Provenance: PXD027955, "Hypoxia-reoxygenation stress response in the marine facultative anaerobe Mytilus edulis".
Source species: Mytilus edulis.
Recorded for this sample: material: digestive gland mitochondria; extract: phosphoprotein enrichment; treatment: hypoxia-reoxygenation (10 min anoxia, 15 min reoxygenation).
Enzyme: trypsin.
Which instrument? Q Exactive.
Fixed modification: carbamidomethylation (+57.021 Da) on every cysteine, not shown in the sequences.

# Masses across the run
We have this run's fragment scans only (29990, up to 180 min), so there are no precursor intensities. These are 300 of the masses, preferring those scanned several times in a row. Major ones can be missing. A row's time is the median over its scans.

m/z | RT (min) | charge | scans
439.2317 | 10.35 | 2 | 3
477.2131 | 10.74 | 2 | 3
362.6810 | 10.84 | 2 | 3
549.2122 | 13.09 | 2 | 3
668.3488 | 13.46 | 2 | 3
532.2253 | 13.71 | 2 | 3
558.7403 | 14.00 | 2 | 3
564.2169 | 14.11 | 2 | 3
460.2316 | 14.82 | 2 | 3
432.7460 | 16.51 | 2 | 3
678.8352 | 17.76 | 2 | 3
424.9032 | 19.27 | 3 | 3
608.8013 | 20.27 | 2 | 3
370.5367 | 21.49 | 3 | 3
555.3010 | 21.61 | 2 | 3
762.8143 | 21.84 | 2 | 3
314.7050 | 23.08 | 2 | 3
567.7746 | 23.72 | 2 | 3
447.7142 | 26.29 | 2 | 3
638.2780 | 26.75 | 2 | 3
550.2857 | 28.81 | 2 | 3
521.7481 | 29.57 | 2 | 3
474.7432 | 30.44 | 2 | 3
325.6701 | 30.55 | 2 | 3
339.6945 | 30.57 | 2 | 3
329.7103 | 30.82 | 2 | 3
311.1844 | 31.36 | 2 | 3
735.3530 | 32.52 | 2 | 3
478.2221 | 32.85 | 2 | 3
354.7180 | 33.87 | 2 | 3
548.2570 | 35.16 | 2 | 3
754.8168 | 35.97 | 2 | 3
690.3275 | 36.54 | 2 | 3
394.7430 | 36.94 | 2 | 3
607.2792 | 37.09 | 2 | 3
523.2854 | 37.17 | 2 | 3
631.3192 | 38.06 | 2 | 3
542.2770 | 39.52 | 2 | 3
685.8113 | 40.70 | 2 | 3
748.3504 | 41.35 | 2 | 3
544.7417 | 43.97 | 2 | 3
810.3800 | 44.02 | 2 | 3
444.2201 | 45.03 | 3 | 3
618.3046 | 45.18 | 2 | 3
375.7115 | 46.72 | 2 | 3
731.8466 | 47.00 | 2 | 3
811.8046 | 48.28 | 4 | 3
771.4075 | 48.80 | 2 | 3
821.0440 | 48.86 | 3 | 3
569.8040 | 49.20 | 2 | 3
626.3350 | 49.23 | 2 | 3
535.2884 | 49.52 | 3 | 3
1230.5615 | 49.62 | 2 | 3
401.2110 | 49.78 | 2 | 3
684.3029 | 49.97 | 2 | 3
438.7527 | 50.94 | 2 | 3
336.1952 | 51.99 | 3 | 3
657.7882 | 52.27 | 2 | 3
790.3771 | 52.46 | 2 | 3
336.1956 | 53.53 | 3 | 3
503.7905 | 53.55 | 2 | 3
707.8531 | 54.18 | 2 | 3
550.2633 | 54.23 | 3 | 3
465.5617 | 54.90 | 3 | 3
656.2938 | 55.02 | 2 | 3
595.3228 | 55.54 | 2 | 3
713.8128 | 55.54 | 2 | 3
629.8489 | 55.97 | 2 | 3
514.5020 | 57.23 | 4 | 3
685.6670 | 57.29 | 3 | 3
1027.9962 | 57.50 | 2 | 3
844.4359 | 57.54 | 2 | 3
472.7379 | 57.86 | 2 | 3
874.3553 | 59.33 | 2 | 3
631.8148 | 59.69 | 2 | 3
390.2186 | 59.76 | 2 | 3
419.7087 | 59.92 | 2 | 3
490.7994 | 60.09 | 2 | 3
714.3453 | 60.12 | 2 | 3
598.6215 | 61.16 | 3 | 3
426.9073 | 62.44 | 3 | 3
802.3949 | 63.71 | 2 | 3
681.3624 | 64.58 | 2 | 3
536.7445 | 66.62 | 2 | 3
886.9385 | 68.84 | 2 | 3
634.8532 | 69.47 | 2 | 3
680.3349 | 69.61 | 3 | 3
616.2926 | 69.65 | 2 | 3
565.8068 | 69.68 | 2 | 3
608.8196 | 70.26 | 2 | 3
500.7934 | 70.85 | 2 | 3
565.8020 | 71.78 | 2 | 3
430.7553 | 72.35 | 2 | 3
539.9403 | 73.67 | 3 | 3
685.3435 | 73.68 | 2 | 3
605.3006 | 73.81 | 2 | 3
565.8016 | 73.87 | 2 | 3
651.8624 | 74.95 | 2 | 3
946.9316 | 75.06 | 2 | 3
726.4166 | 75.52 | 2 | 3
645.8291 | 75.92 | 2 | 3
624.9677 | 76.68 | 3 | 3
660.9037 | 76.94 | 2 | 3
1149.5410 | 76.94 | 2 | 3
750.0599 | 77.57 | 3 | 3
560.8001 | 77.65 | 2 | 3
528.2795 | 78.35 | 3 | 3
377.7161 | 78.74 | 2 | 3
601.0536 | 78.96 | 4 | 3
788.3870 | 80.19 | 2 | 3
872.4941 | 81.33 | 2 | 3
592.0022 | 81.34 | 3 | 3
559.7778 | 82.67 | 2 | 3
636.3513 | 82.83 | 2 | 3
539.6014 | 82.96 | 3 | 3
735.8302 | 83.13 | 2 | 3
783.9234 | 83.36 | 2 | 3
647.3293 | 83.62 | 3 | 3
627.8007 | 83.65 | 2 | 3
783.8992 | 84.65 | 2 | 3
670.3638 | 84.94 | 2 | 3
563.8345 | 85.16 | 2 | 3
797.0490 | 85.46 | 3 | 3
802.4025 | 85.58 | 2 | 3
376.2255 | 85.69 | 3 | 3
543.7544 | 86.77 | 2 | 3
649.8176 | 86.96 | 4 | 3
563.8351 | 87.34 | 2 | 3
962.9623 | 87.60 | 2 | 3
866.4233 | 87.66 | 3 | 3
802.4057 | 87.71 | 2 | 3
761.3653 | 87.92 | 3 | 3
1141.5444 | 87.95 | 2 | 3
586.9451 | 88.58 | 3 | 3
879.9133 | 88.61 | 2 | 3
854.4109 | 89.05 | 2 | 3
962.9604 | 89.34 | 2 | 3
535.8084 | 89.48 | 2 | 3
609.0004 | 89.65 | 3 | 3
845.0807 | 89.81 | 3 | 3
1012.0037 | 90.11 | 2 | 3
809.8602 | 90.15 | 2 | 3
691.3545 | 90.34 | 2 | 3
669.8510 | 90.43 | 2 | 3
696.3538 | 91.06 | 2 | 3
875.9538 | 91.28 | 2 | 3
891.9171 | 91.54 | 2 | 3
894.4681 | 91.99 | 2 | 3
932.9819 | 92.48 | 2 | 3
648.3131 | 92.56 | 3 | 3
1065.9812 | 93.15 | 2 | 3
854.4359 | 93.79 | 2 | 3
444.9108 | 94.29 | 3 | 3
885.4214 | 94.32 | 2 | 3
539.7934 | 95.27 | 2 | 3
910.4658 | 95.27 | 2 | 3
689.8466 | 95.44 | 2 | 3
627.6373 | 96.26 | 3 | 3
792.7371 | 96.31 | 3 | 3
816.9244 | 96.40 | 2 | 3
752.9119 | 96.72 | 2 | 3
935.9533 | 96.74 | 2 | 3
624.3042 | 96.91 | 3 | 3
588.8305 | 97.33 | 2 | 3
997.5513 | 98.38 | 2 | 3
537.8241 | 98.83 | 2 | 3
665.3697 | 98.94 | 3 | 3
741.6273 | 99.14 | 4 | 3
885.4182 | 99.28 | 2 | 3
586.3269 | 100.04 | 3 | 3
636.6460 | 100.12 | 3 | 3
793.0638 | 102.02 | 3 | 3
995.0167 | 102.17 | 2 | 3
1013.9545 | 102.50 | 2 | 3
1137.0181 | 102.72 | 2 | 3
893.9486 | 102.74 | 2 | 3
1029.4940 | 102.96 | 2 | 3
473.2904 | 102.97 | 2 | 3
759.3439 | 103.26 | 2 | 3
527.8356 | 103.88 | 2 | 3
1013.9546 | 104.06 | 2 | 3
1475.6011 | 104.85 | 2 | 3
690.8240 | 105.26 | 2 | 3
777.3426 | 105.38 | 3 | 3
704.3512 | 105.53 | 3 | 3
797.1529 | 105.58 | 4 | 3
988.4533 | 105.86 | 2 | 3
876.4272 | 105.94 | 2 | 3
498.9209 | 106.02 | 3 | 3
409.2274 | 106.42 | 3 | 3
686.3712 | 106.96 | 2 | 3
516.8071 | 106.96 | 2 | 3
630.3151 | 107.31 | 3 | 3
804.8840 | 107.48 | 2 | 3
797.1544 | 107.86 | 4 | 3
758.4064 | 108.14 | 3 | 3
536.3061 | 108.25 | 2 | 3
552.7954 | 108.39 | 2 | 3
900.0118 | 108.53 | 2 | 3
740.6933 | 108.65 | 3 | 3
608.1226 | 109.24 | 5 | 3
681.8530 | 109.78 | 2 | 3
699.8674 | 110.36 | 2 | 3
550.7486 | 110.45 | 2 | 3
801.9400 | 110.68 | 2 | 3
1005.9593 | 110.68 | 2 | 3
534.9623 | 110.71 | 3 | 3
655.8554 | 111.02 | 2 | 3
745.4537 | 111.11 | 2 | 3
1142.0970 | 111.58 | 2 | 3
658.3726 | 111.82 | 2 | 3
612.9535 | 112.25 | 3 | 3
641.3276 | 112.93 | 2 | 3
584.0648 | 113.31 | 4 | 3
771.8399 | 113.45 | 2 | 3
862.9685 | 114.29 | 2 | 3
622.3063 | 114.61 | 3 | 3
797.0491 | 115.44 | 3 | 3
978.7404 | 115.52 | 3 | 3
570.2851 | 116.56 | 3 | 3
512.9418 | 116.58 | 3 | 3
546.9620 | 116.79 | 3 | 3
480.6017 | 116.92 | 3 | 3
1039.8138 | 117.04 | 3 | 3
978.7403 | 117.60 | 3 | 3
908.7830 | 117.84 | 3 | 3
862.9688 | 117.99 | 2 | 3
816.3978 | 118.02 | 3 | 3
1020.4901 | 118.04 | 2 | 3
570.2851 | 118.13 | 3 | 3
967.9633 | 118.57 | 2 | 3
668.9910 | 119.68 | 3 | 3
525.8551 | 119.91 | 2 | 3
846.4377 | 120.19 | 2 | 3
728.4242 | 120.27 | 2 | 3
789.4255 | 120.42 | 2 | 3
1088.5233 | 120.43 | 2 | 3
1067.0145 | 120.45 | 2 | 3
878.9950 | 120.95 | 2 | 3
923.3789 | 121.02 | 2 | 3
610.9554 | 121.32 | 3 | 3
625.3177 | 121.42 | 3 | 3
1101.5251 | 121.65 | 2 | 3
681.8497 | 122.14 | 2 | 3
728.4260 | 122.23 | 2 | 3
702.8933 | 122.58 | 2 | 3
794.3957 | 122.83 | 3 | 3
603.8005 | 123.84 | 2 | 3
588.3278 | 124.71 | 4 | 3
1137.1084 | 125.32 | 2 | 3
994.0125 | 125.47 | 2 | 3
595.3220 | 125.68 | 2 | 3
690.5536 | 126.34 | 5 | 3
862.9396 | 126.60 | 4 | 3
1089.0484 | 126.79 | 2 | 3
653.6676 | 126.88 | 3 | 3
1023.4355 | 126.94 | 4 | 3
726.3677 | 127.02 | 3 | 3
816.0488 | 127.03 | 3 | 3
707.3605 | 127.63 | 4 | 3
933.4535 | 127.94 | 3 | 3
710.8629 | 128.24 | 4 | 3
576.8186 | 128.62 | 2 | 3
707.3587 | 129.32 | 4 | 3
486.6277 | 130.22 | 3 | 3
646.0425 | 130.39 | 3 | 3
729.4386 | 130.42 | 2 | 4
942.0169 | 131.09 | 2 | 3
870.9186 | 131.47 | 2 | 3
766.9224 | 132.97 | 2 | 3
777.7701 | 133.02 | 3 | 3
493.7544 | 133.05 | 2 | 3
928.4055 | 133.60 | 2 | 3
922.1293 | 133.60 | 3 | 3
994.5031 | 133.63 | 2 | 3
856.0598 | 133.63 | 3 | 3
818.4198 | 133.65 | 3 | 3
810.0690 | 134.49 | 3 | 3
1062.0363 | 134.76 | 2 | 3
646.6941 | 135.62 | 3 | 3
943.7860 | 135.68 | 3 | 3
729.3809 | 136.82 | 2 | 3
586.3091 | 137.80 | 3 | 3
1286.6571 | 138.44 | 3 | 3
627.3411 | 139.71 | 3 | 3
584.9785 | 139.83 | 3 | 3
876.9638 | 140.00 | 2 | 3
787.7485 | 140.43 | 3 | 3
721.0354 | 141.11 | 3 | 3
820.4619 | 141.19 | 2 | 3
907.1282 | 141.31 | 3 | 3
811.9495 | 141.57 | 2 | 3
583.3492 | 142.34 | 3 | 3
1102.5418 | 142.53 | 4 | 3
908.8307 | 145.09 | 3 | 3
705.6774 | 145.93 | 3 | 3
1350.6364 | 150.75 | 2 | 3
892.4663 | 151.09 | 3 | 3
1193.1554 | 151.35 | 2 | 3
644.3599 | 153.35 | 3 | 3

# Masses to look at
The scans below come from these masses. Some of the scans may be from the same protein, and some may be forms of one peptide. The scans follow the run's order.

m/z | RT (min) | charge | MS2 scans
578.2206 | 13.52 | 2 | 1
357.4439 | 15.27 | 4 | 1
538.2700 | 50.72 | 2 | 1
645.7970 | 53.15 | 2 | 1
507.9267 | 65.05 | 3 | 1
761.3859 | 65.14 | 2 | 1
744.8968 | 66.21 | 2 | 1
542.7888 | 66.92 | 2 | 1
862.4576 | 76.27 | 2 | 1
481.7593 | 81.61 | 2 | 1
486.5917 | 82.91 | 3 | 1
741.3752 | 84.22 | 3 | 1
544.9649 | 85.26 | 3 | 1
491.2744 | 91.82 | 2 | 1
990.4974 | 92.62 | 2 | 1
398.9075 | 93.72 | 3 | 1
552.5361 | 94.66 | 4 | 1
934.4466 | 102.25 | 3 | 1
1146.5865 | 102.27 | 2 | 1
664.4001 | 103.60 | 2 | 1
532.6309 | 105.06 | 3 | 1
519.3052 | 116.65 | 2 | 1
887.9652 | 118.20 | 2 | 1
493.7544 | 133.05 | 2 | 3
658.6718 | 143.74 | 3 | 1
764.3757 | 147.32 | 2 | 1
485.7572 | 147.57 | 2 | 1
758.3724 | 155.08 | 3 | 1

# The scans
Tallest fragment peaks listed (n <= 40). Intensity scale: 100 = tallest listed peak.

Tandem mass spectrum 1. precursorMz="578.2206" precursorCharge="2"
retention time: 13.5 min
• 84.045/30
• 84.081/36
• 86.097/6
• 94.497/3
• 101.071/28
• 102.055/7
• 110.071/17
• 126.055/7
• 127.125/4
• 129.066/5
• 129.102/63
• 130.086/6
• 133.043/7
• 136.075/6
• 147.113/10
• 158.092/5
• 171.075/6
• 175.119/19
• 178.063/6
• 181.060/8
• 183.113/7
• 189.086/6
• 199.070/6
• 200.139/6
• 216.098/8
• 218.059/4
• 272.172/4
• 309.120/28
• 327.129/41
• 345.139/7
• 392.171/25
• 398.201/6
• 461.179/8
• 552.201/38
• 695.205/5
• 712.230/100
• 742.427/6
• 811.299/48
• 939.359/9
Peak annotations:
175.119,y1 +R
392.171,y3 +GC
552.201,y4 +C
712.230,y5 +C
811.299,y6 +V
939.359,y7 +Q
345.139,b3 +ESQ
158.092,y1-17
695.205,y5-17
199.070,b2-18
327.129,b3-18
102.055,a1
189.086,a2
216.098,int(SQ)
218.059,int(CG)
84.045,E-18 immonium
101.071,Q immonium
133.043,C(cam) immonium
Proposed sequence: ESQVCCGCR - 99%
From: THD domain-containing protein (MEDL_58070, A0A8S3UIX5)

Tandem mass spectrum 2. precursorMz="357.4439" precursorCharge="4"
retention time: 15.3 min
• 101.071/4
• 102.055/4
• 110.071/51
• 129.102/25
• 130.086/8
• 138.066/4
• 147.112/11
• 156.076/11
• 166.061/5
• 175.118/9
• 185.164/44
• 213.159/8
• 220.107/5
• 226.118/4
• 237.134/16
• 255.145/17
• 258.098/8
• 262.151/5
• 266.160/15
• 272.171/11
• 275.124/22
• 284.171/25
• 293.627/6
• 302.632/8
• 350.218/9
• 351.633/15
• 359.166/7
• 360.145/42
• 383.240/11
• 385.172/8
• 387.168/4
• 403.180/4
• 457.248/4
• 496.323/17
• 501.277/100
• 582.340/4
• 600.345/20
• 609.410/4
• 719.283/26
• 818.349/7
Peak annotations:
147.112,y1 +K
284.171,y2 +H
383.240,y3 +V
496.323,y4 +L
609.410,y5 +I
275.124,b2 +HH
138.066,b2^2
403.180,b3 +Q
302.632,b5^2 +SN
719.283,b6 +D
360.145,b6^2
818.349,b7 +V
129.102,y1-18
130.086,y1-17
266.160,y2-18
385.172,b3-18
293.627,b5-18^2
351.633,b6-17^2
185.164,int(VI-28)
213.159,int(VI)
237.134,int(VH)
350.218,int(LVH)
101.071,Q immonium
110.071,H immonium
Proposed sequence: HHQSNDVILVHK - 99%
From: BLNK (MEDL_15375, A0A8S3R6I0)

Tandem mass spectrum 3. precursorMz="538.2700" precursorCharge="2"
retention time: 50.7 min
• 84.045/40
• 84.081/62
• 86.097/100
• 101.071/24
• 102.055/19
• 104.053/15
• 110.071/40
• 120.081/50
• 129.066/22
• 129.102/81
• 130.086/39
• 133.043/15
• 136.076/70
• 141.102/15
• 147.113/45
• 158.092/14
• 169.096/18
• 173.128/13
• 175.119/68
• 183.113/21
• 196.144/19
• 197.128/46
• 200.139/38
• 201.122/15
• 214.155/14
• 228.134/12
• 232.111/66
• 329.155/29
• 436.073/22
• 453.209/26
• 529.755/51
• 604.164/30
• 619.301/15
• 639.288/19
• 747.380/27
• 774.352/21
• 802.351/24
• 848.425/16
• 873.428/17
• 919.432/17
Peak annotations:
175.119,y1 +R
747.380,y5
919.432,y7 +GD
329.155,b3 +RGD
639.288,b5 +YF
802.351,b6 +Y
158.092,y1-17
774.352,a6
529.755,precursor-17^2
120.081,F immonium
136.076,Y immonium
Proposed sequence: RGDYFYVR - 99%
From: CARD domain-containing protein (MEDL_3203, A0A8S3PVS4)

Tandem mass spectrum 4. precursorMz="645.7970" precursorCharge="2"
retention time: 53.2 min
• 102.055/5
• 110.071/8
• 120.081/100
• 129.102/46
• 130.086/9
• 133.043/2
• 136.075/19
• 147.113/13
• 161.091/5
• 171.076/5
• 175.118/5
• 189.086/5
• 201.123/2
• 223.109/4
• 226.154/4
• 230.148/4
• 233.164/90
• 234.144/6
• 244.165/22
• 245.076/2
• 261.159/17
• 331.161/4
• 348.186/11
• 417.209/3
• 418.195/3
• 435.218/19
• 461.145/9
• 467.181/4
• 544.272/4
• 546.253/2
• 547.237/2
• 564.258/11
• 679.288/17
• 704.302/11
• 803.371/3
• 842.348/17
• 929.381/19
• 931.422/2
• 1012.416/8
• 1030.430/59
Peak annotations:
147.113,y1 +K
234.144,y2 +S
348.186,y3 +N
435.218,y4 +S
564.258,y5 +E
679.288,y6 +D
842.348,y7 +Y
929.381,y8 +S
1030.430,y9 +T
261.159,b2 +FI
129.102,y1-18
130.086,y1-17
331.161,y3-17
417.209,y4-18
418.195,y4-17
546.253,y5-18
547.237,y5-17
1012.416,y9-18
233.164,a2
161.091,int(TS-28)
171.076,int(TS-18)
189.086,int(TS)
245.076,int(DE)
102.055,E immonium
120.081,F immonium
136.075,Y immonium
Proposed sequence: FITSYDESNSK - 99%
From: ADPGK (MEDL_23858, A0A8S3RU46)
Probable second peptide in the scan: TKPSSLGFTSGAVCGQDPK (3+), giving b2 230.148, y2 244.165, y5 544.272, y6 704.302, y7 803.371, y9 931.422

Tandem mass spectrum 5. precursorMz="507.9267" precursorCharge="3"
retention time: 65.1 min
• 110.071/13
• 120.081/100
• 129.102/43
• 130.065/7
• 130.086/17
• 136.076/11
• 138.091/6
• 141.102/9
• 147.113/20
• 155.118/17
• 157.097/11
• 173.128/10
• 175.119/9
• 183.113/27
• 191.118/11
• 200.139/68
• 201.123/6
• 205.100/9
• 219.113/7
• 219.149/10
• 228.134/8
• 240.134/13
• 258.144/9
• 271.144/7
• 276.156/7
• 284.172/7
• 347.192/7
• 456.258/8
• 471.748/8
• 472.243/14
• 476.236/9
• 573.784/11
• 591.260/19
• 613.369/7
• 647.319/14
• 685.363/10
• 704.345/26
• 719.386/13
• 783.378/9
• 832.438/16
Peak annotations:
147.113,y1 +K
284.172,y2 +H
456.258,y4 +TA
685.363,y6 +TQ
832.438,y7 +F
228.134,b2 +QV
129.102,y1-18
130.086,y1-17
200.139,a2
110.071,H immonium
120.081,F immonium
Proposed sequence: QVFVESFTQTAHK - 90%
From: Uncharacterized protein (MEDL_20072, A0A8S3RC72)
Probable second peptide in the scan: NLFADQKIDEAEK (3+), giving y2 276.156, y3 347.192, y4 476.236, y5 591.260, y6 704.345

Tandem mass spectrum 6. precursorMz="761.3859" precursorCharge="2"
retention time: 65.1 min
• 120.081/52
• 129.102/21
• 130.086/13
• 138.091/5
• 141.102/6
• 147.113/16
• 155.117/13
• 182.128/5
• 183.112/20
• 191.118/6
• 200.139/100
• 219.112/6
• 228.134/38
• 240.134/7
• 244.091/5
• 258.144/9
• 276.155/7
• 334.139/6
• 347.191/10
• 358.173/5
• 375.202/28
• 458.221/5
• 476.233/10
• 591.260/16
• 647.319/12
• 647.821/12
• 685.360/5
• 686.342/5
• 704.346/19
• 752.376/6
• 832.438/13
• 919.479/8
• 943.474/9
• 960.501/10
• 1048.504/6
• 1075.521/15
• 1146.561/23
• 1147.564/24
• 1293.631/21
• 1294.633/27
Same neutral mass as scan 5, in a different charge state and at about the same time. Recurring here: scan 5's b2, y1, y6 and y7.
Peak annotations:
147.113,y1 +K
685.360,y6
832.438,y7 +F
1048.504,y9 +ES
1147.564,y10 +V
1294.633,y11 +F
647.821,y11^2
228.134,b2 +QV
375.202,b3 +F
129.102,y1-18
130.086,y1-17
358.173,b3-17
200.139,a2
752.376,precursor-18^2
120.081,F immonium
Proposed sequence: QVFVESFTQTAHK - 95%
From: Uncharacterized protein (MEDL_20072, A0A8S3RC72)
Probable second peptide in the scan: NLFADQKIDEAEK (2+), giving y2 276.155, y3 347.191, y4 476.233, y5 591.260, y6 704.346, y8 960.501, y9 1075.521, y10 1146.561, y11 1293.631

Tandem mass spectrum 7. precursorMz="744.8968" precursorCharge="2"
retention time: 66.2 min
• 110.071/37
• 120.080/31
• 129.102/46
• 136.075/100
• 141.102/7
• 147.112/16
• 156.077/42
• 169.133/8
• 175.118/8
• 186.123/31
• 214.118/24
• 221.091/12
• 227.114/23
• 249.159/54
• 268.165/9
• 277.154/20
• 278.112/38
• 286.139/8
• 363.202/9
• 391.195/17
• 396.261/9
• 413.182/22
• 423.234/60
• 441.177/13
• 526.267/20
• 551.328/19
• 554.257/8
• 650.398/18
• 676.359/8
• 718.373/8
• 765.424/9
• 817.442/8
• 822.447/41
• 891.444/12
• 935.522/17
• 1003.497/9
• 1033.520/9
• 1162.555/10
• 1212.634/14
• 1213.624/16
Peak annotations:
156.077,y1 +H
227.114,y2 +A
423.234,y4 +PV
551.328,y5 +K
650.398,y6 +V
765.424,y7 +D
822.447,y8 +G
935.522,y9 +I
1212.634,y12 +GGY
277.154,b2 +IY
391.195,b4 +GG
554.257,b5 +Y
249.159,a2
363.202,a4
526.267,a5
221.091,int(YG)
268.165,int(PVA)
278.112,int(YGG)
286.139,int(IGD)
396.261,int(KPVA)
441.177,int(YGGY)
110.071,H immonium
136.075,Y immonium
Proposed sequence: IYGGYIGDVKPVAH - 99%
From: THD domain-containing protein (MEDL_58070, A0A8S3UIX5)

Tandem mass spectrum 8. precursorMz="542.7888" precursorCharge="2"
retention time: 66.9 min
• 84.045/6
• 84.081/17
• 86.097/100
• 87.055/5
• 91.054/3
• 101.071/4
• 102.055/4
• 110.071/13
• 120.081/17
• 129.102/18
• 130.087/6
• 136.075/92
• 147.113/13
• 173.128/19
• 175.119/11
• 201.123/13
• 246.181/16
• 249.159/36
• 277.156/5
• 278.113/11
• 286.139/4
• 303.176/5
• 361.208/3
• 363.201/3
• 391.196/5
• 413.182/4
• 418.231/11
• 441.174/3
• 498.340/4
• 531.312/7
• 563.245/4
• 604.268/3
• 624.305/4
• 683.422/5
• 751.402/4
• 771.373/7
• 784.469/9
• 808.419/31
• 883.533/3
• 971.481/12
Compared with scan 7, the neutral mass is about 404.22 Da lighter. The peaks in common include scan 7's b2 and b4. Shifted by that mass: scan 7's y5 to 147.113 (y1 here), y6 to 246.181 (y2 here), y7 to 361.208 (y3 here), y8 to 418.231 (y4 here), y9 to 531.312 (y5 here).
Peak annotations:
147.113,y1 +K
246.181,y2 +V
361.208,y3 +D
418.231,y4 +G
531.312,y5 +I
751.402,y7 +GY
808.419,y8 +G
971.481,y9 +Y
277.156,b2 +IY
391.196,b4 +GG
129.102,y1-18
130.087,y1-17
249.159,a2
363.201,a4
278.113,int(YGG)
286.139,int(IGD)
441.174,int(YGGY)
84.081,K-17 immonium
86.097,L/I immonium
136.075,Y immonium
Proposed sequence: IYGGYIGDVK - 99%
From: THD domain-containing protein (MEDL_58070, A0A8S3UIX5)

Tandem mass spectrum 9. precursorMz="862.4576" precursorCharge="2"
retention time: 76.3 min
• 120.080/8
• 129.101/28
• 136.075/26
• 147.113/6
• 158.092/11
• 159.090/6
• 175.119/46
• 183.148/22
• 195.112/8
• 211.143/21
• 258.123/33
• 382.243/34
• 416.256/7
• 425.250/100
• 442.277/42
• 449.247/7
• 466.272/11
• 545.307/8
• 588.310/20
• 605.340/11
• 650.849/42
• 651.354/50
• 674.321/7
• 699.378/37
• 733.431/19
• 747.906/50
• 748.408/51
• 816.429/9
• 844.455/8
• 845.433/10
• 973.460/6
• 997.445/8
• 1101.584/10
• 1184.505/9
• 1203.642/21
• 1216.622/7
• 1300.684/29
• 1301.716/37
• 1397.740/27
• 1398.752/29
Peak annotations:
175.119,y1 +R
466.272,y4 +PPP
733.431,y7 +PGL
1203.642,y12
1300.684,y13 +P
650.849,y13^2
1397.740,y14 +P
699.378,y14^2
747.906,y15^2 +P
158.092,y1-17
449.247,y4-17
973.460,b10-17
651.354,y13^2 isotope
748.408,y15^2 isotope
1398.752,y14 isotope
Proposed sequence: DLPPPPSNATPGLPPPR as its M+1 isotope - 90%
From: BLNK (MEDL_15375, A0A8S3R6I0)

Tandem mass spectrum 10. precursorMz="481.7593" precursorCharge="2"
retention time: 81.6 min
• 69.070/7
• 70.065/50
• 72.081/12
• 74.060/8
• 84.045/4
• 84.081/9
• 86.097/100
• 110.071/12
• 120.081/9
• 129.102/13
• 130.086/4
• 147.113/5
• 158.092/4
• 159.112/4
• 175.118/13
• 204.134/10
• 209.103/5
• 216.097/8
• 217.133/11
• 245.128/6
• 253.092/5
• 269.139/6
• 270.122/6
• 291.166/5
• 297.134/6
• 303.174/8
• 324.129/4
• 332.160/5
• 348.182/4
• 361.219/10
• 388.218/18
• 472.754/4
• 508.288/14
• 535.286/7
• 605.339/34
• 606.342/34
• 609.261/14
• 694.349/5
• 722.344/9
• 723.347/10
Peak annotations:
147.113,y1 +K
204.134,y2 +G
291.166,y3 +S
388.218,y4 +P
535.286,y5 +F
129.102,y1-18
130.086,y1-17
297.134,b2-18
472.754,precursor-18^2
217.133,int(FP-28)
245.128,int(FP)
332.160,int(FPS)
70.065,P immonium
84.045,Q-17 immonium
84.081,K-17 immonium
86.097,L/I immonium
120.081,F immonium
Proposed sequence: QWIFPSGK - 99%
From: TNFRSF19 (MEDL_68545, A0A8S3VPP5)

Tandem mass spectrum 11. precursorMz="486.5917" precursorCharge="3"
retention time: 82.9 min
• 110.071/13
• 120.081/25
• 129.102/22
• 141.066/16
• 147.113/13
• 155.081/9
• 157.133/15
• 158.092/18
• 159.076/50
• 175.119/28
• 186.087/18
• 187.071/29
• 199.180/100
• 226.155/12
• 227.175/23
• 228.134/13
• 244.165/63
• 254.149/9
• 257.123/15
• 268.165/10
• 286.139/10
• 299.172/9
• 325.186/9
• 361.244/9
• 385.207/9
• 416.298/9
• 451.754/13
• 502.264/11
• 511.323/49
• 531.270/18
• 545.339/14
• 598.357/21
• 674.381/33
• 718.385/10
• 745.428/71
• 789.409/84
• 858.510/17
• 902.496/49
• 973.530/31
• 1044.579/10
Peak annotations:
175.119,y1 +R
416.298,y3 +IK
545.339,y4 +E
674.381,y5 +E
789.409,y6 +D
902.496,y7 +I
451.754,y7^2
973.530,y8 +A
187.071,b2 +DA
158.092,y1-17
159.076,a2
257.123,int(NAA)
299.172,int(ALN)
Proposed sequence: DALNAAIDEEIKR - 99%
From: Pyruvate dehydrogenase E1 component subunit beta (MEDL_38366, A0A8S3T3Y9)

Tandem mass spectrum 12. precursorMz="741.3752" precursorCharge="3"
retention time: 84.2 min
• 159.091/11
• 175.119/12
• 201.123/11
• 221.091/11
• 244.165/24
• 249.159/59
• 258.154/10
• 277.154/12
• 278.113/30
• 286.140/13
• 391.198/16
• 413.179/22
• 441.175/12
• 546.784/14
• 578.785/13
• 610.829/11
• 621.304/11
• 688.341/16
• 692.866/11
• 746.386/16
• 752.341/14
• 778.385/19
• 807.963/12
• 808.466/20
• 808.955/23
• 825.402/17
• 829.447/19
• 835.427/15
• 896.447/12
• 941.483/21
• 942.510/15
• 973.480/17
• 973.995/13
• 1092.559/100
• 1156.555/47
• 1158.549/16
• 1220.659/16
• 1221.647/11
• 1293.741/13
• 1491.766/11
Compared with scan 7, the neutral mass is about 733.32 Da heavier. Shared peaks include that scan's b2 and b4. Shifted by that mass: that scan's y4 to 1156.555 (y10 here).
Peak annotations:
175.119,y1 +R
621.304,y5
752.341,y6 +M
1156.555,y10
578.785,y10^2
778.385,y14^2
973.480,y18^2
277.154,b2 +IY
391.198,b4 +GG
258.154,y2-64
688.341,y6-64
825.402,y7-64
1092.559,y10-64
546.784,y10-64^2
1220.659,y11-64
1491.766,y14-64
746.386,y14-64^2
941.483,y18-64^2
249.159,a2
278.113,int(YGG)
286.140,int(IGD)
441.175,int(YGGY)
Proposed sequence: IYGGYIGDVKPVAHMIGEM(ox)R - 85% / IYGGYIGDVKPVAHM(ox)IGEMR - 5%
From: THD domain-containing protein (MEDL_58070, A0A8S3UIX5)

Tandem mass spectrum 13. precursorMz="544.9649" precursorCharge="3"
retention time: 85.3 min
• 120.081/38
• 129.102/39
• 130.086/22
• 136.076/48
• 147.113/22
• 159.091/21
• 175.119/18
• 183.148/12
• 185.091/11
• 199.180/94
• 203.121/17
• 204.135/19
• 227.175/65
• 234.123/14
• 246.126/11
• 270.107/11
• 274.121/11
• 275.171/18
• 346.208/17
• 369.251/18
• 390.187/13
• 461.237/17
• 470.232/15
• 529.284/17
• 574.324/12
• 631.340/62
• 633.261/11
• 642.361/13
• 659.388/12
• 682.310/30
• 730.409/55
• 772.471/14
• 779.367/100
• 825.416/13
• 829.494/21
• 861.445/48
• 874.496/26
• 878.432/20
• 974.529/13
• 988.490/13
Peak annotations:
147.113,y1 +K
470.232,y4 +GHE
682.310,y6 +PD
779.367,y7 +P
390.187,y7^2
878.432,y8 +V
227.175,b2 +LL
369.251,b4 +AA
642.361,b6 +IC
129.102,y1-18
130.086,y1-17
199.180,a2
270.107,int(PDG)
633.261,int(PPDGHE)
Proposed sequence: LLAAICIVPPDGHEK - 99%
From: DIAPH2 (MEDL_45948, A0A8S3TI76)

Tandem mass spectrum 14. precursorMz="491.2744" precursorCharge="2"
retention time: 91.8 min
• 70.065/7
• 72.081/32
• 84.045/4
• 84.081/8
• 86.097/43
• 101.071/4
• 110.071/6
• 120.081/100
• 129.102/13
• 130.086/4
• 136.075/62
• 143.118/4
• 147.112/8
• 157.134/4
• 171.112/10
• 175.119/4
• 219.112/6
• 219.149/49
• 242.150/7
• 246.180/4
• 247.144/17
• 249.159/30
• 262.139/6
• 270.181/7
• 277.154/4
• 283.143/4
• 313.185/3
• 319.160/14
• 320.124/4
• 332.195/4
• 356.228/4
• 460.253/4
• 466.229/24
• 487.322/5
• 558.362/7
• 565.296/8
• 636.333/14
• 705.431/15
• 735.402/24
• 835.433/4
Peak annotations:
147.112,y1 +K
262.139,y2 +D
319.160,y3 +G
466.229,y4 +F
565.296,y5 +V
636.333,y6 +A
735.402,y7 +V
247.144,b2 +FV
835.433,b8
129.102,y1-18
130.086,y1-17
219.149,a2
143.118,int(VA-28)
171.112,int(VA)
270.181,int(VVA)
320.124,int(FGD)
72.081,V immonium
84.081,K-17 immonium
120.081,F immonium
Proposed sequence: FVVAVFGDK - 99%
From: Peptidyl-prolyl cis-trans isomerase (MEDL_31122, A0A8S3SH88)

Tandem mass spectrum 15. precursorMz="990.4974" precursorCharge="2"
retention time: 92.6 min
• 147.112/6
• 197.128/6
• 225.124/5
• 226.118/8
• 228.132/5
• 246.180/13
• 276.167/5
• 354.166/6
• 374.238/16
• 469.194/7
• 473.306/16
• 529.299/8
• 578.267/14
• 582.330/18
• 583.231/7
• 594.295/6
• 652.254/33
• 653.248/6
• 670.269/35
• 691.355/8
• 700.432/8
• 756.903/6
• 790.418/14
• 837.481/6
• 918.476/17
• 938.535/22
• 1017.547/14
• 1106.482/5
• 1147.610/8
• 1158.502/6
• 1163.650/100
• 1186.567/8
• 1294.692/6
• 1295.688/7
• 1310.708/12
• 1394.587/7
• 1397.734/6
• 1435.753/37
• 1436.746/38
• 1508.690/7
Peak annotations:
147.112,y1 +K
246.180,y2 +V
374.238,y4 +GA
473.306,y5 +V
700.432,y7 +NI
837.481,y8 +H
938.535,y9 +T
1163.650,y11 +PQ
582.330,y11^2
1310.708,y12 +F
1397.734,y13 +S
225.124,b2 +(pyro)-QL
354.166,b3 +E
469.194,b4 +D
583.231,b5 +N
670.269,b6 +S
1394.587,b12
652.254,b6-18
653.248,b6-17
197.128,a2
226.118,int(PQ)
228.132,int(NI)
578.267,int(PQTHN)
691.355,int(PQTHNI)
Proposed sequence: (pyro)-QLEDNSFPQTHNIVGAVK - 99%
From: Pyruvate dehydrogenase E1 component subunit beta (MEDL_38366, A0A8S3T3Y9)

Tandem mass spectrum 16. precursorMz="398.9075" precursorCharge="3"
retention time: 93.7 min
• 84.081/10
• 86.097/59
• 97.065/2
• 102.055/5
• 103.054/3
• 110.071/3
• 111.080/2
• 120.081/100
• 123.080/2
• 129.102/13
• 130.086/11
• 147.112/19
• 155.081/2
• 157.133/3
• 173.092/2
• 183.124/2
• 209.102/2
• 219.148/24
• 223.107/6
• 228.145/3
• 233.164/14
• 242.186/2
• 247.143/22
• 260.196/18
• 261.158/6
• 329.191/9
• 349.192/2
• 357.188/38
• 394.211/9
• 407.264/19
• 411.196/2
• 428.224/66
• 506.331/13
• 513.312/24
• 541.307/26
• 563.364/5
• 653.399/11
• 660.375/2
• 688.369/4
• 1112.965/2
Peak annotations:
147.112,y1 +K
260.196,y2 +L
407.264,y3 +F
506.331,y4 +V
653.399,y5 +F
228.145,b2 +RA
357.188,b3 +E
428.224,b4 +A
541.307,b5 +I
688.369,b6 +F
129.102,y1-18
130.086,y1-17
242.186,y2-18
411.196,b4-17
329.191,a3
513.312,a5
219.148,int(FV-28)
233.164,int(IF-28)
247.143,int(FV)
261.158,int(IF)
394.211,int(FVF)
84.081,K-17 immonium
86.097,L/I immonium
102.055,E immonium
120.081,F immonium
Proposed sequence: RAEAIFVFLK as its M+1 isotope - 99%
From: Uncharacterized protein (MEDL_9730, A0A8S3QH11)

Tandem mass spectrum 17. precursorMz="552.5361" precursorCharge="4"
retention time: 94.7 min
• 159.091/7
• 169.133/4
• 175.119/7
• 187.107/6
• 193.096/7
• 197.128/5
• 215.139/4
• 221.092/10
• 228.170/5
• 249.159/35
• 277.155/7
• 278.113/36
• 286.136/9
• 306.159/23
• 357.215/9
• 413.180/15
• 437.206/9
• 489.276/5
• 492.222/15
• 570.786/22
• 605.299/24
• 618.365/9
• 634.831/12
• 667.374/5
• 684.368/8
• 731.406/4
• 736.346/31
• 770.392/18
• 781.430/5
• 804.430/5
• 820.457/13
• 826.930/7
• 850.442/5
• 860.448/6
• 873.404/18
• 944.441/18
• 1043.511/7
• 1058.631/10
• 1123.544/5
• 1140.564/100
Peak annotations:
175.119,y1 +R
306.159,y2 +M
492.222,y4 +GE
605.299,y5 +I
736.346,y6 +M
873.404,y7 +H
437.206,y7^2
944.441,y8 +A
1043.511,y9 +V
1140.564,y10 +P
570.786,y10^2
634.831,y11^2 +K
684.368,y12^2 +V
770.392,y14^2 +GD
826.930,y15^2 +I
277.155,b2 +IY
1123.544,y10-17
249.159,a2
169.133,int(PV-28)
193.096,int(YG-28)
197.128,int(PV)
221.092,int(YG)
228.170,int(VK)
278.113,int(YGG)
Proposed sequence: IYGGYIGDVKPVAHMIGEMR as its M+1 isotope - 99%
From: THD domain-containing protein (MEDL_58070, A0A8S3UIX5)

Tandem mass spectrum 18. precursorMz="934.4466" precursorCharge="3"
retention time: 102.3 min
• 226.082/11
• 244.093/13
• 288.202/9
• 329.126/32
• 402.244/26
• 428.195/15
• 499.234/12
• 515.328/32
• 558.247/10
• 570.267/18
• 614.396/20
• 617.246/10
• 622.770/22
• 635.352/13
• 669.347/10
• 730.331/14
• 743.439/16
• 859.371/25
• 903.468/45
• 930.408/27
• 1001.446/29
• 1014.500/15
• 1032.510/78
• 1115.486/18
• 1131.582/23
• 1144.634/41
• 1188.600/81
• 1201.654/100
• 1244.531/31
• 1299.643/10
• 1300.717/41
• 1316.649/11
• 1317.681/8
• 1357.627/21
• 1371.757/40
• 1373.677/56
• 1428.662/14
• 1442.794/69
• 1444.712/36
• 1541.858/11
Peak annotations:
288.202,y2 +LR
402.244,y3 +N
515.328,y4 +I
614.396,y5 +V
743.439,y6 +E
903.468,y7 +C
1032.510,y8 +E
1131.582,y9 +V
1188.600,y10 +G
1316.649,y11 +Q
1373.677,y12 +G
1444.712,y13 +A
617.246,b5
730.331,b6 +L
859.371,b7 +E
930.408,b8 +A
1001.446,b9 +A
1115.486,b10 +N
558.247,b10^2
1244.531,b11 +E
622.770,b11^2
1428.662,b13 +LA
1014.500,y8-18
226.082,int(NE-18)
244.093,int(NE)
Proposed sequence: YVGHCLEAANELAGQGVECEVINLR - 99%
From: Pyruvate dehydrogenase E1 component subunit beta (MEDL_38366, A0A8S3T3Y9)

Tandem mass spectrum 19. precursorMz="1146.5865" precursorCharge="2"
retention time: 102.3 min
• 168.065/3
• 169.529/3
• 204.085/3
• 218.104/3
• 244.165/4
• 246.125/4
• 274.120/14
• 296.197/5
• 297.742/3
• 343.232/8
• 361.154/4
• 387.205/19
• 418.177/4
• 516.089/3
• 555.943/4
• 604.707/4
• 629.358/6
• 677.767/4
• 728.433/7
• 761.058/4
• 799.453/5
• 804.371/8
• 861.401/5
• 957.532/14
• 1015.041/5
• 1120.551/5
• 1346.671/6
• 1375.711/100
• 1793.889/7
Peak annotations:
343.232,y3 +PVK
629.358,y6 +NTA
728.433,y7 +V
957.532,y10 +GTA
1375.711,y14
274.120,b2 +IC
387.205,b3 +L
804.371,b7
246.125,a2
361.154,int(LSC)
Proposed sequence: ICLLSCGIPTGYGTAVNTAPVK - 90%
From: FrmA (MEDL_59682, A0A8S3UV41)

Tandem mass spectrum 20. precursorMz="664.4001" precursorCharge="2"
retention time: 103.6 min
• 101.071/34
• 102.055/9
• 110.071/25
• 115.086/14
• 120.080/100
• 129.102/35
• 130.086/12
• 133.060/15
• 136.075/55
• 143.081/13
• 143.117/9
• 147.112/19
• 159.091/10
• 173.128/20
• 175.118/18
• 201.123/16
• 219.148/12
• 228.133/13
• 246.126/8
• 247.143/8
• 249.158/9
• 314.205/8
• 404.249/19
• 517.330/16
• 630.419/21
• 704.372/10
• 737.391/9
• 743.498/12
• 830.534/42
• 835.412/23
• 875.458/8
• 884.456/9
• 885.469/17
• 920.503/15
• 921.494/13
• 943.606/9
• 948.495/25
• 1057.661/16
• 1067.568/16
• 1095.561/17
Peak annotations:
147.112,y1 +K
404.249,y4 +GSI
517.330,y5 +L
630.419,y6 +L
743.498,y7 +I
830.534,y8 +S
943.606,y9 +L
1057.661,y10 +N
143.081,b2 +AA
129.102,y1-18
130.086,y1-17
115.086,a2
314.205,int(LSI)
101.071,Q immonium
Proposed sequence: AAQNLSILLGSIK - 99%
From: DIAPH2 (MEDL_45948, A0A8S3TI76)

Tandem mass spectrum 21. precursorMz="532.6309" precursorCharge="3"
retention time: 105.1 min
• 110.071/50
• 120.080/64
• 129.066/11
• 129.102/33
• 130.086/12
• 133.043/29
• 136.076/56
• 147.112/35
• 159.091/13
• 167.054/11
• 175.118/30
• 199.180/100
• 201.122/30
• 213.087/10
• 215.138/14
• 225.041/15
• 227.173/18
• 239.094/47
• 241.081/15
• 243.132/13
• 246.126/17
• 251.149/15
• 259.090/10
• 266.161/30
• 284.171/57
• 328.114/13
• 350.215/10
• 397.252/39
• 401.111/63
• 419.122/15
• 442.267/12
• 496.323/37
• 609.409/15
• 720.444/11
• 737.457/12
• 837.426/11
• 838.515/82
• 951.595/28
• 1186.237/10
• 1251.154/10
Peak annotations:
147.112,y1 +K
284.171,y2 +H
397.252,y3 +L
496.323,y4 +V
609.409,y5 +I
737.457,y6 +Q
838.515,y7 +T
951.595,y8 +I
227.173,b2 +LI
129.102,y1-18
130.086,y1-17
266.161,y2-18
720.444,y6-17
199.180,a2
215.138,int(IT)
241.081,int(EE-18)
243.132,int(IE)
251.149,int(LH)
259.090,int(EE)
350.215,int(VLH)
401.111,int(EEC-18)
419.122,int(EEC)
442.267,int(TQIV)
110.071,H immonium
133.043,C(cam) immonium
Proposed sequence: LIEECITQIVLHK - 99%
From: DIAPH2 (MEDL_45948, A0A8S3TI76)

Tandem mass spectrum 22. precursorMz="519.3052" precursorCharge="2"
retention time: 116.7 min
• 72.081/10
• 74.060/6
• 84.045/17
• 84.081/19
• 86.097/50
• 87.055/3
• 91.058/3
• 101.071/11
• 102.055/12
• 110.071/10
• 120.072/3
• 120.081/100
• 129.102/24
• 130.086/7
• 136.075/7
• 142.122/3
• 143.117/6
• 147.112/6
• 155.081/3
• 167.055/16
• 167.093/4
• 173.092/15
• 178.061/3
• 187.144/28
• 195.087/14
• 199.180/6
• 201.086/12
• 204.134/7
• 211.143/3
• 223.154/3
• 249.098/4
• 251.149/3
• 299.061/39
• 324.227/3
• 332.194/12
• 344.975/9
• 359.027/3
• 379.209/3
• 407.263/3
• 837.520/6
Peak annotations:
147.112,y1 +K
407.263,y3 +FL
837.520,y7
201.086,b2 +AE
129.102,y1-18
130.086,y1-17
173.092,a2
332.194,int(AIF)
72.081,V immonium
84.045,E-18 immonium
84.081,K-17 immonium
86.097,L/I immonium
102.055,E immonium
120.081,F immonium
Proposed sequence: AEAIFVFLK - 85%
From: Uncharacterized protein (MEDL_9730, A0A8S3QH11)

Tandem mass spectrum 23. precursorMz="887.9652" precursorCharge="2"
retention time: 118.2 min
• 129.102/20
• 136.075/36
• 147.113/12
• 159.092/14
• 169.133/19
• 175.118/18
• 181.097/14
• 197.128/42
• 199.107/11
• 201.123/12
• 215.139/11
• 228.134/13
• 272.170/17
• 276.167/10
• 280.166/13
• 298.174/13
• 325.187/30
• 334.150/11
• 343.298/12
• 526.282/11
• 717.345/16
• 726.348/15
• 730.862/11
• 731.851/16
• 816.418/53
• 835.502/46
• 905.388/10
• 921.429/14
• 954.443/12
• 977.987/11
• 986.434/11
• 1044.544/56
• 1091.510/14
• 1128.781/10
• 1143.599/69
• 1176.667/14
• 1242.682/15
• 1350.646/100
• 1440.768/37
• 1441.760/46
Peak annotations:
175.118,y1 +R
276.167,y2 +T
717.345,y6
816.418,y7 +V
1044.544,y9 +EV
1143.599,y10 +V
1242.682,y11 +V
1440.768,y13 +PT
334.150,b2 +WF
280.166,int(PTV-18)
298.174,int(PTV)
159.092,W immonium
1441.760,y13 isotope
Proposed sequence: WFPTVVEVVNPTETR as its M+1 isotope - 99%
From: ADPGK (MEDL_23858, A0A8S3RU46)

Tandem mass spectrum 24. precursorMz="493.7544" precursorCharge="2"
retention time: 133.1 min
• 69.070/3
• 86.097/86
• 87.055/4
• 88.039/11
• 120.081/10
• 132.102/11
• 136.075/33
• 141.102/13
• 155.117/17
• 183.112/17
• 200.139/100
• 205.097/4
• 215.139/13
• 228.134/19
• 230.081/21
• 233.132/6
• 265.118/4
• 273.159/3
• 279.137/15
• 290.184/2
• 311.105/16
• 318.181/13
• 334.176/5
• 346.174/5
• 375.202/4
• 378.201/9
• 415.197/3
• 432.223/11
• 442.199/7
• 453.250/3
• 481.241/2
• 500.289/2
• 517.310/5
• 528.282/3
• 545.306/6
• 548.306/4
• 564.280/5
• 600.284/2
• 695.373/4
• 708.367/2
Peak annotations:
132.102,y1 +I
279.137,y2 +M(ox)
442.199,y3 +Y
228.134,b2 +NI
375.202,b3 +F
432.223,b4 +G
545.306,b5 +I
708.367,b6 +Y
215.139,y2-64
378.201,y3-64
548.306,y5-64
695.373,y6-64
415.197,b4-17
528.282,b5-17
87.055,a1
200.139,a2
517.310,a5
205.097,int(FG)
311.105,int(YM(ox))
318.181,int(IFG)
334.176,int(GIY)
481.241,int(FGIY)
86.097,L/I immonium
120.081,F immonium
136.075,Y immonium
Proposed sequence: NIFGIYM(ox)I - 99%
From: THD domain-containing protein (MEDL_58070, A0A8S3UIX5)

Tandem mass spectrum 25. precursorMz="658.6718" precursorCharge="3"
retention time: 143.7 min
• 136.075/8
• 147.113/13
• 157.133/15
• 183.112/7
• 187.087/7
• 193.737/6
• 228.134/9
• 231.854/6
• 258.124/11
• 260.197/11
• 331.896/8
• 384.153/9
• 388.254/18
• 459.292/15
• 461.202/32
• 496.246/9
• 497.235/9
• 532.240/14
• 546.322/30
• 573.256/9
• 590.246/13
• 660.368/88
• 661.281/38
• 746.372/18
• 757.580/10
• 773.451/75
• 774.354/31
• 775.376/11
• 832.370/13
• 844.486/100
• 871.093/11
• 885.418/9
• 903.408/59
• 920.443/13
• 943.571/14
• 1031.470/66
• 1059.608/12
Peak annotations:
147.113,y1 +K
260.197,y2 +L
388.254,y4 +GA
459.292,y5 +A
546.322,y6 +S
660.368,y7 +N
773.451,y8 +L
844.486,y9 +A
532.240,b5
661.281,b6 +E
903.408,b8 +LE
1031.470,b9 +Q
228.134,int(QV)
461.202,int(PTFD)
590.246,int(PTFDE)
Proposed sequence: APTFDELEQVALNSAGALK - 90%
From: Uncharacterized protein (MEDL_48881, A0A8S3TYV0)

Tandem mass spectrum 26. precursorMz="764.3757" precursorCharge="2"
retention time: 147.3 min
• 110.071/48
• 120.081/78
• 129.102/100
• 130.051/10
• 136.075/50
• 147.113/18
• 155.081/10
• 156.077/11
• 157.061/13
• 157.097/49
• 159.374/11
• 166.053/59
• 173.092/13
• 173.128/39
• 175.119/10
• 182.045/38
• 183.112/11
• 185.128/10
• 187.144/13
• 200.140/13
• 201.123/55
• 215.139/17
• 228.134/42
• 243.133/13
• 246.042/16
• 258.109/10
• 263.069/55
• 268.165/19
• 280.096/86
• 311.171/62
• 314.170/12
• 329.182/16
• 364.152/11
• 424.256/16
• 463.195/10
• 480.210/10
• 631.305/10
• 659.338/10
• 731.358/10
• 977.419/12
Peak annotations:
166.053,y1 +M(ox)
280.096,y2 +N
480.210,y4 +SL
157.097,b2 +GV
228.134,b3 +A
329.182,b4 +T
263.069,y2-17
311.171,b4-18
424.256,b5-18
129.102,a2
200.140,a3
155.081,int(AT-18)
173.092,int(AT)
173.128,int(SL-28)
183.112,int(SL-18)
185.128,int(IA)
187.144,int(TI-28)
201.123,int(SL)
215.139,int(TI)
243.133,int(LE)
314.170,int(IAE)
364.152,int(AEY)
136.075,Y immonium
Proposed sequence: GVATIAEYLESLNM(ox) as its M+1 isotope - 90%
From: Profilin (MEDL_16690, A0A8S3R2W4)

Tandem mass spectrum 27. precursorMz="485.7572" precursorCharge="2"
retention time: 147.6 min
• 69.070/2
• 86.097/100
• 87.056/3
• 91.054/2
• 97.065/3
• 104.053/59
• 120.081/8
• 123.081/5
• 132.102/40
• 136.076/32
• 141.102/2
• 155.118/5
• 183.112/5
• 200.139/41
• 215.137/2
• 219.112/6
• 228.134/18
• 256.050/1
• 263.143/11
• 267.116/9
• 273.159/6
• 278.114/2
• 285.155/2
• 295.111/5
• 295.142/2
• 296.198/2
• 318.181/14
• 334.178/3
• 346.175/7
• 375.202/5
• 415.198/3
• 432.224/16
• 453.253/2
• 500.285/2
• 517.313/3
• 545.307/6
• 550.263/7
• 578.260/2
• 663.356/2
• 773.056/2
Compared with scan 24, this peptide measures about 15.99 Da lighter. The peaks in common include scan 24's b2, b3, b4, b5 and y1. Shifted by that mass: that scan's y2 to 263.143.
Peak annotations:
132.102,y1 +I
263.143,y2 +M
228.134,b2 +NI
375.202,b3 +F
432.224,b4 +G
545.307,b5 +I
415.198,b4-17
87.056,a1
200.139,a2
517.313,a5
267.116,int(YM-28)
295.111,int(YM)
318.181,int(IFG)
334.178,int(GIY)
86.097,L/I immonium
104.053,M immonium
120.081,F immonium
136.076,Y immonium
Proposed sequence: NIFGIYMI - 99%
From: THD domain-containing protein (MEDL_58070, A0A8S3UIX5)

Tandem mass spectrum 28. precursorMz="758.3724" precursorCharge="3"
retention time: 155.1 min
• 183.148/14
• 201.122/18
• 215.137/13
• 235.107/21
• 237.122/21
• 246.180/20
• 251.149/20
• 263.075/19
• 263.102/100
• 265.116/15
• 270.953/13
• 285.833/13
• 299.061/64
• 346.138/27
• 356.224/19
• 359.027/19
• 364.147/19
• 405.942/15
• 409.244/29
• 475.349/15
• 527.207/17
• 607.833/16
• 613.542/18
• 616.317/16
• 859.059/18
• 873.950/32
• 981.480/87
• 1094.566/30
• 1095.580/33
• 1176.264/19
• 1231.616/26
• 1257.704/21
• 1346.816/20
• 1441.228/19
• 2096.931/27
Peak annotations:
246.180,y2 +VK
409.244,y3 +Y
981.480,y9
1094.566,y10 +L
1231.616,y11 +H
616.317,y11^2
873.950,y16^2
263.102,b2 +FD
364.147,b3 +T
527.207,b4 +Y
346.138,b3-18
235.107,a2
201.122,int(LS)
215.137,int(LT)
237.122,int(TY-28)
251.149,int(IH)
265.116,int(TY)
Proposed sequence: FDTYLSSDIHLTAGDEVYVK - 90%
From: THD domain-containing protein (MEDL_58070, A0A8S3UIX5)

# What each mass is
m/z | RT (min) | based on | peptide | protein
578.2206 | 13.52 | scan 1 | ESQVCCGCR | THD domain-containing protein (A0A8S3UIX5)
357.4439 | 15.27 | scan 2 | HHQSNDVILVHK | BLNK (A0A8S3R6I0)
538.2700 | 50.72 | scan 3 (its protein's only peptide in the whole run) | RGDYFYVR | CARD domain-containing protein (A0A8S3PVS4) (rests on one peptide)
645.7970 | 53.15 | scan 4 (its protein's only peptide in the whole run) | FITSYDESNSK | ADPGK (A0A8S3RU46) (rests on one peptide)
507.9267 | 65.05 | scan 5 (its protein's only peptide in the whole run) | QVFVESFTQTAHK | Uncharacterized protein (A0A8S3RC72) (rests on one peptide)
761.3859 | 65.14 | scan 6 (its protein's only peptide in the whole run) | QVFVESFTQTAHK | Uncharacterized protein (A0A8S3RC72) (rests on one peptide)
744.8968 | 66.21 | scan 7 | IYGGYIGDVKPVAH | THD domain-containing protein (A0A8S3UIX5)
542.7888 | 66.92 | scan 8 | IYGGYIGDVK | THD domain-containing protein (A0A8S3UIX5)
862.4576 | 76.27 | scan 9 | DLPPPPSNATPGLPPPR as its M+1 isotope | BLNK (A0A8S3R6I0)
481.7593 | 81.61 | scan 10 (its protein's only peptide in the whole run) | QWIFPSGK | TNFRSF19 (A0A8S3VPP5) (rests on one peptide)
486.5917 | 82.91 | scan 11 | DALNAAIDEEIKR | Pyruvate dehydrogenase E1 component subunit beta (A0A8S3T3Y9)
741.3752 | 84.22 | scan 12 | IYGGYIGDVKPVAHMIGEM(ox)R (site uncertain) | THD domain-containing protein (A0A8S3UIX5)
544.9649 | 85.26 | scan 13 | LLAAICIVPPDGHEK | DIAPH2 (A0A8S3TI76)
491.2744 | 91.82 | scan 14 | FVVAVFGDK | Peptidyl-prolyl cis-trans isomerase (A0A8S3SH88)
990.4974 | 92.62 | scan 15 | (pyro)-QLEDNSFPQTHNIVGAVK | Pyruvate dehydrogenase E1 component subunit beta (A0A8S3T3Y9)
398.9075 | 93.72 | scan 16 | RAEAIFVFLK as its M+1 isotope | Uncharacterized protein (A0A8S3QH11)
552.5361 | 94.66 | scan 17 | IYGGYIGDVKPVAHMIGEMR as its M+1 isotope | THD domain-containing protein (A0A8S3UIX5)
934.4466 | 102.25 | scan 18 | YVGHCLEAANELAGQGVECEVINLR | Pyruvate dehydrogenase E1 component subunit beta (A0A8S3T3Y9)
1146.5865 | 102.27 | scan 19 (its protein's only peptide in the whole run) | ICLLSCGIPTGYGTAVNTAPVK | FrmA (A0A8S3UV41) (rests on one peptide)
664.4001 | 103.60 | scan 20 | AAQNLSILLGSIK | DIAPH2 (A0A8S3TI76)
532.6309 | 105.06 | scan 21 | LIEECITQIVLHK | DIAPH2 (A0A8S3TI76)
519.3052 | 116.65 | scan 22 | AEAIFVFLK | Uncharacterized protein (A0A8S3QH11)
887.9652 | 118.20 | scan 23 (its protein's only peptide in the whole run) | WFPTVVEVVNPTETR as its M+1 isotope | ADPGK (A0A8S3RU46) (rests on one peptide)
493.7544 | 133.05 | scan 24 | NIFGIYM(ox)I | THD domain-containing protein (A0A8S3UIX5)
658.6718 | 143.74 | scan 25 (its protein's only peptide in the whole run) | APTFDELEQVALNSAGALK | Uncharacterized protein (A0A8S3TYV0) (rests on one peptide)
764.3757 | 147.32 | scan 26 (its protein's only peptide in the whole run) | GVATIAEYLESLNM(ox) as its M+1 isotope | Profilin (A0A8S3R2W4) (rests on one peptide)
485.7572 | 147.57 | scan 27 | NIFGIYMI | THD domain-containing protein (A0A8S3UIX5)
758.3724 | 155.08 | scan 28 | FDTYLSSDIHLTAGDEVYVK | THD domain-containing protein (A0A8S3UIX5)

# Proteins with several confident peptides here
- Scans 1, 7, 8, 12, 17, 24, 27 and 28: 6 peptides of THD domain-containing protein (MEDL_58070, A0A8S3UIX5). These scans cover residues 22-30, 64-83, 188-207 and 220-227 of its 227 residues.
- Scans 2 and 9: 2 peptides of BLNK (MEDL_15375, A0A8S3R6I0). These scans cover residues 81-97 and 219-230 of its 245 residues.
- Scans 4 and 23: 2 peptides of ADPGK (MEDL_23858, A0A8S3RU46). These scans cover residues 22-36 and 210-220 of its 479 residues.
- Scans 11, 15 and 18: 3 peptides of Pyruvate dehydrogenase E1 component subunit beta (MEDL_38366, A0A8S3T3Y9). These scans cover residues 37-49, 245-269 and 337-354 of its 360 residues.
- Scans 13, 20 and 21: 3 peptides of DIAPH2 (MEDL_45948, A0A8S3TI76). These scans cover residues 530-544, 699-711 and 973-985 of its 1212 residues.
- Scans 16 and 22: 2 peptides of Uncharacterized protein (MEDL_9730, A0A8S3QH11). These scans cover residues 198-207 of its 286 residues.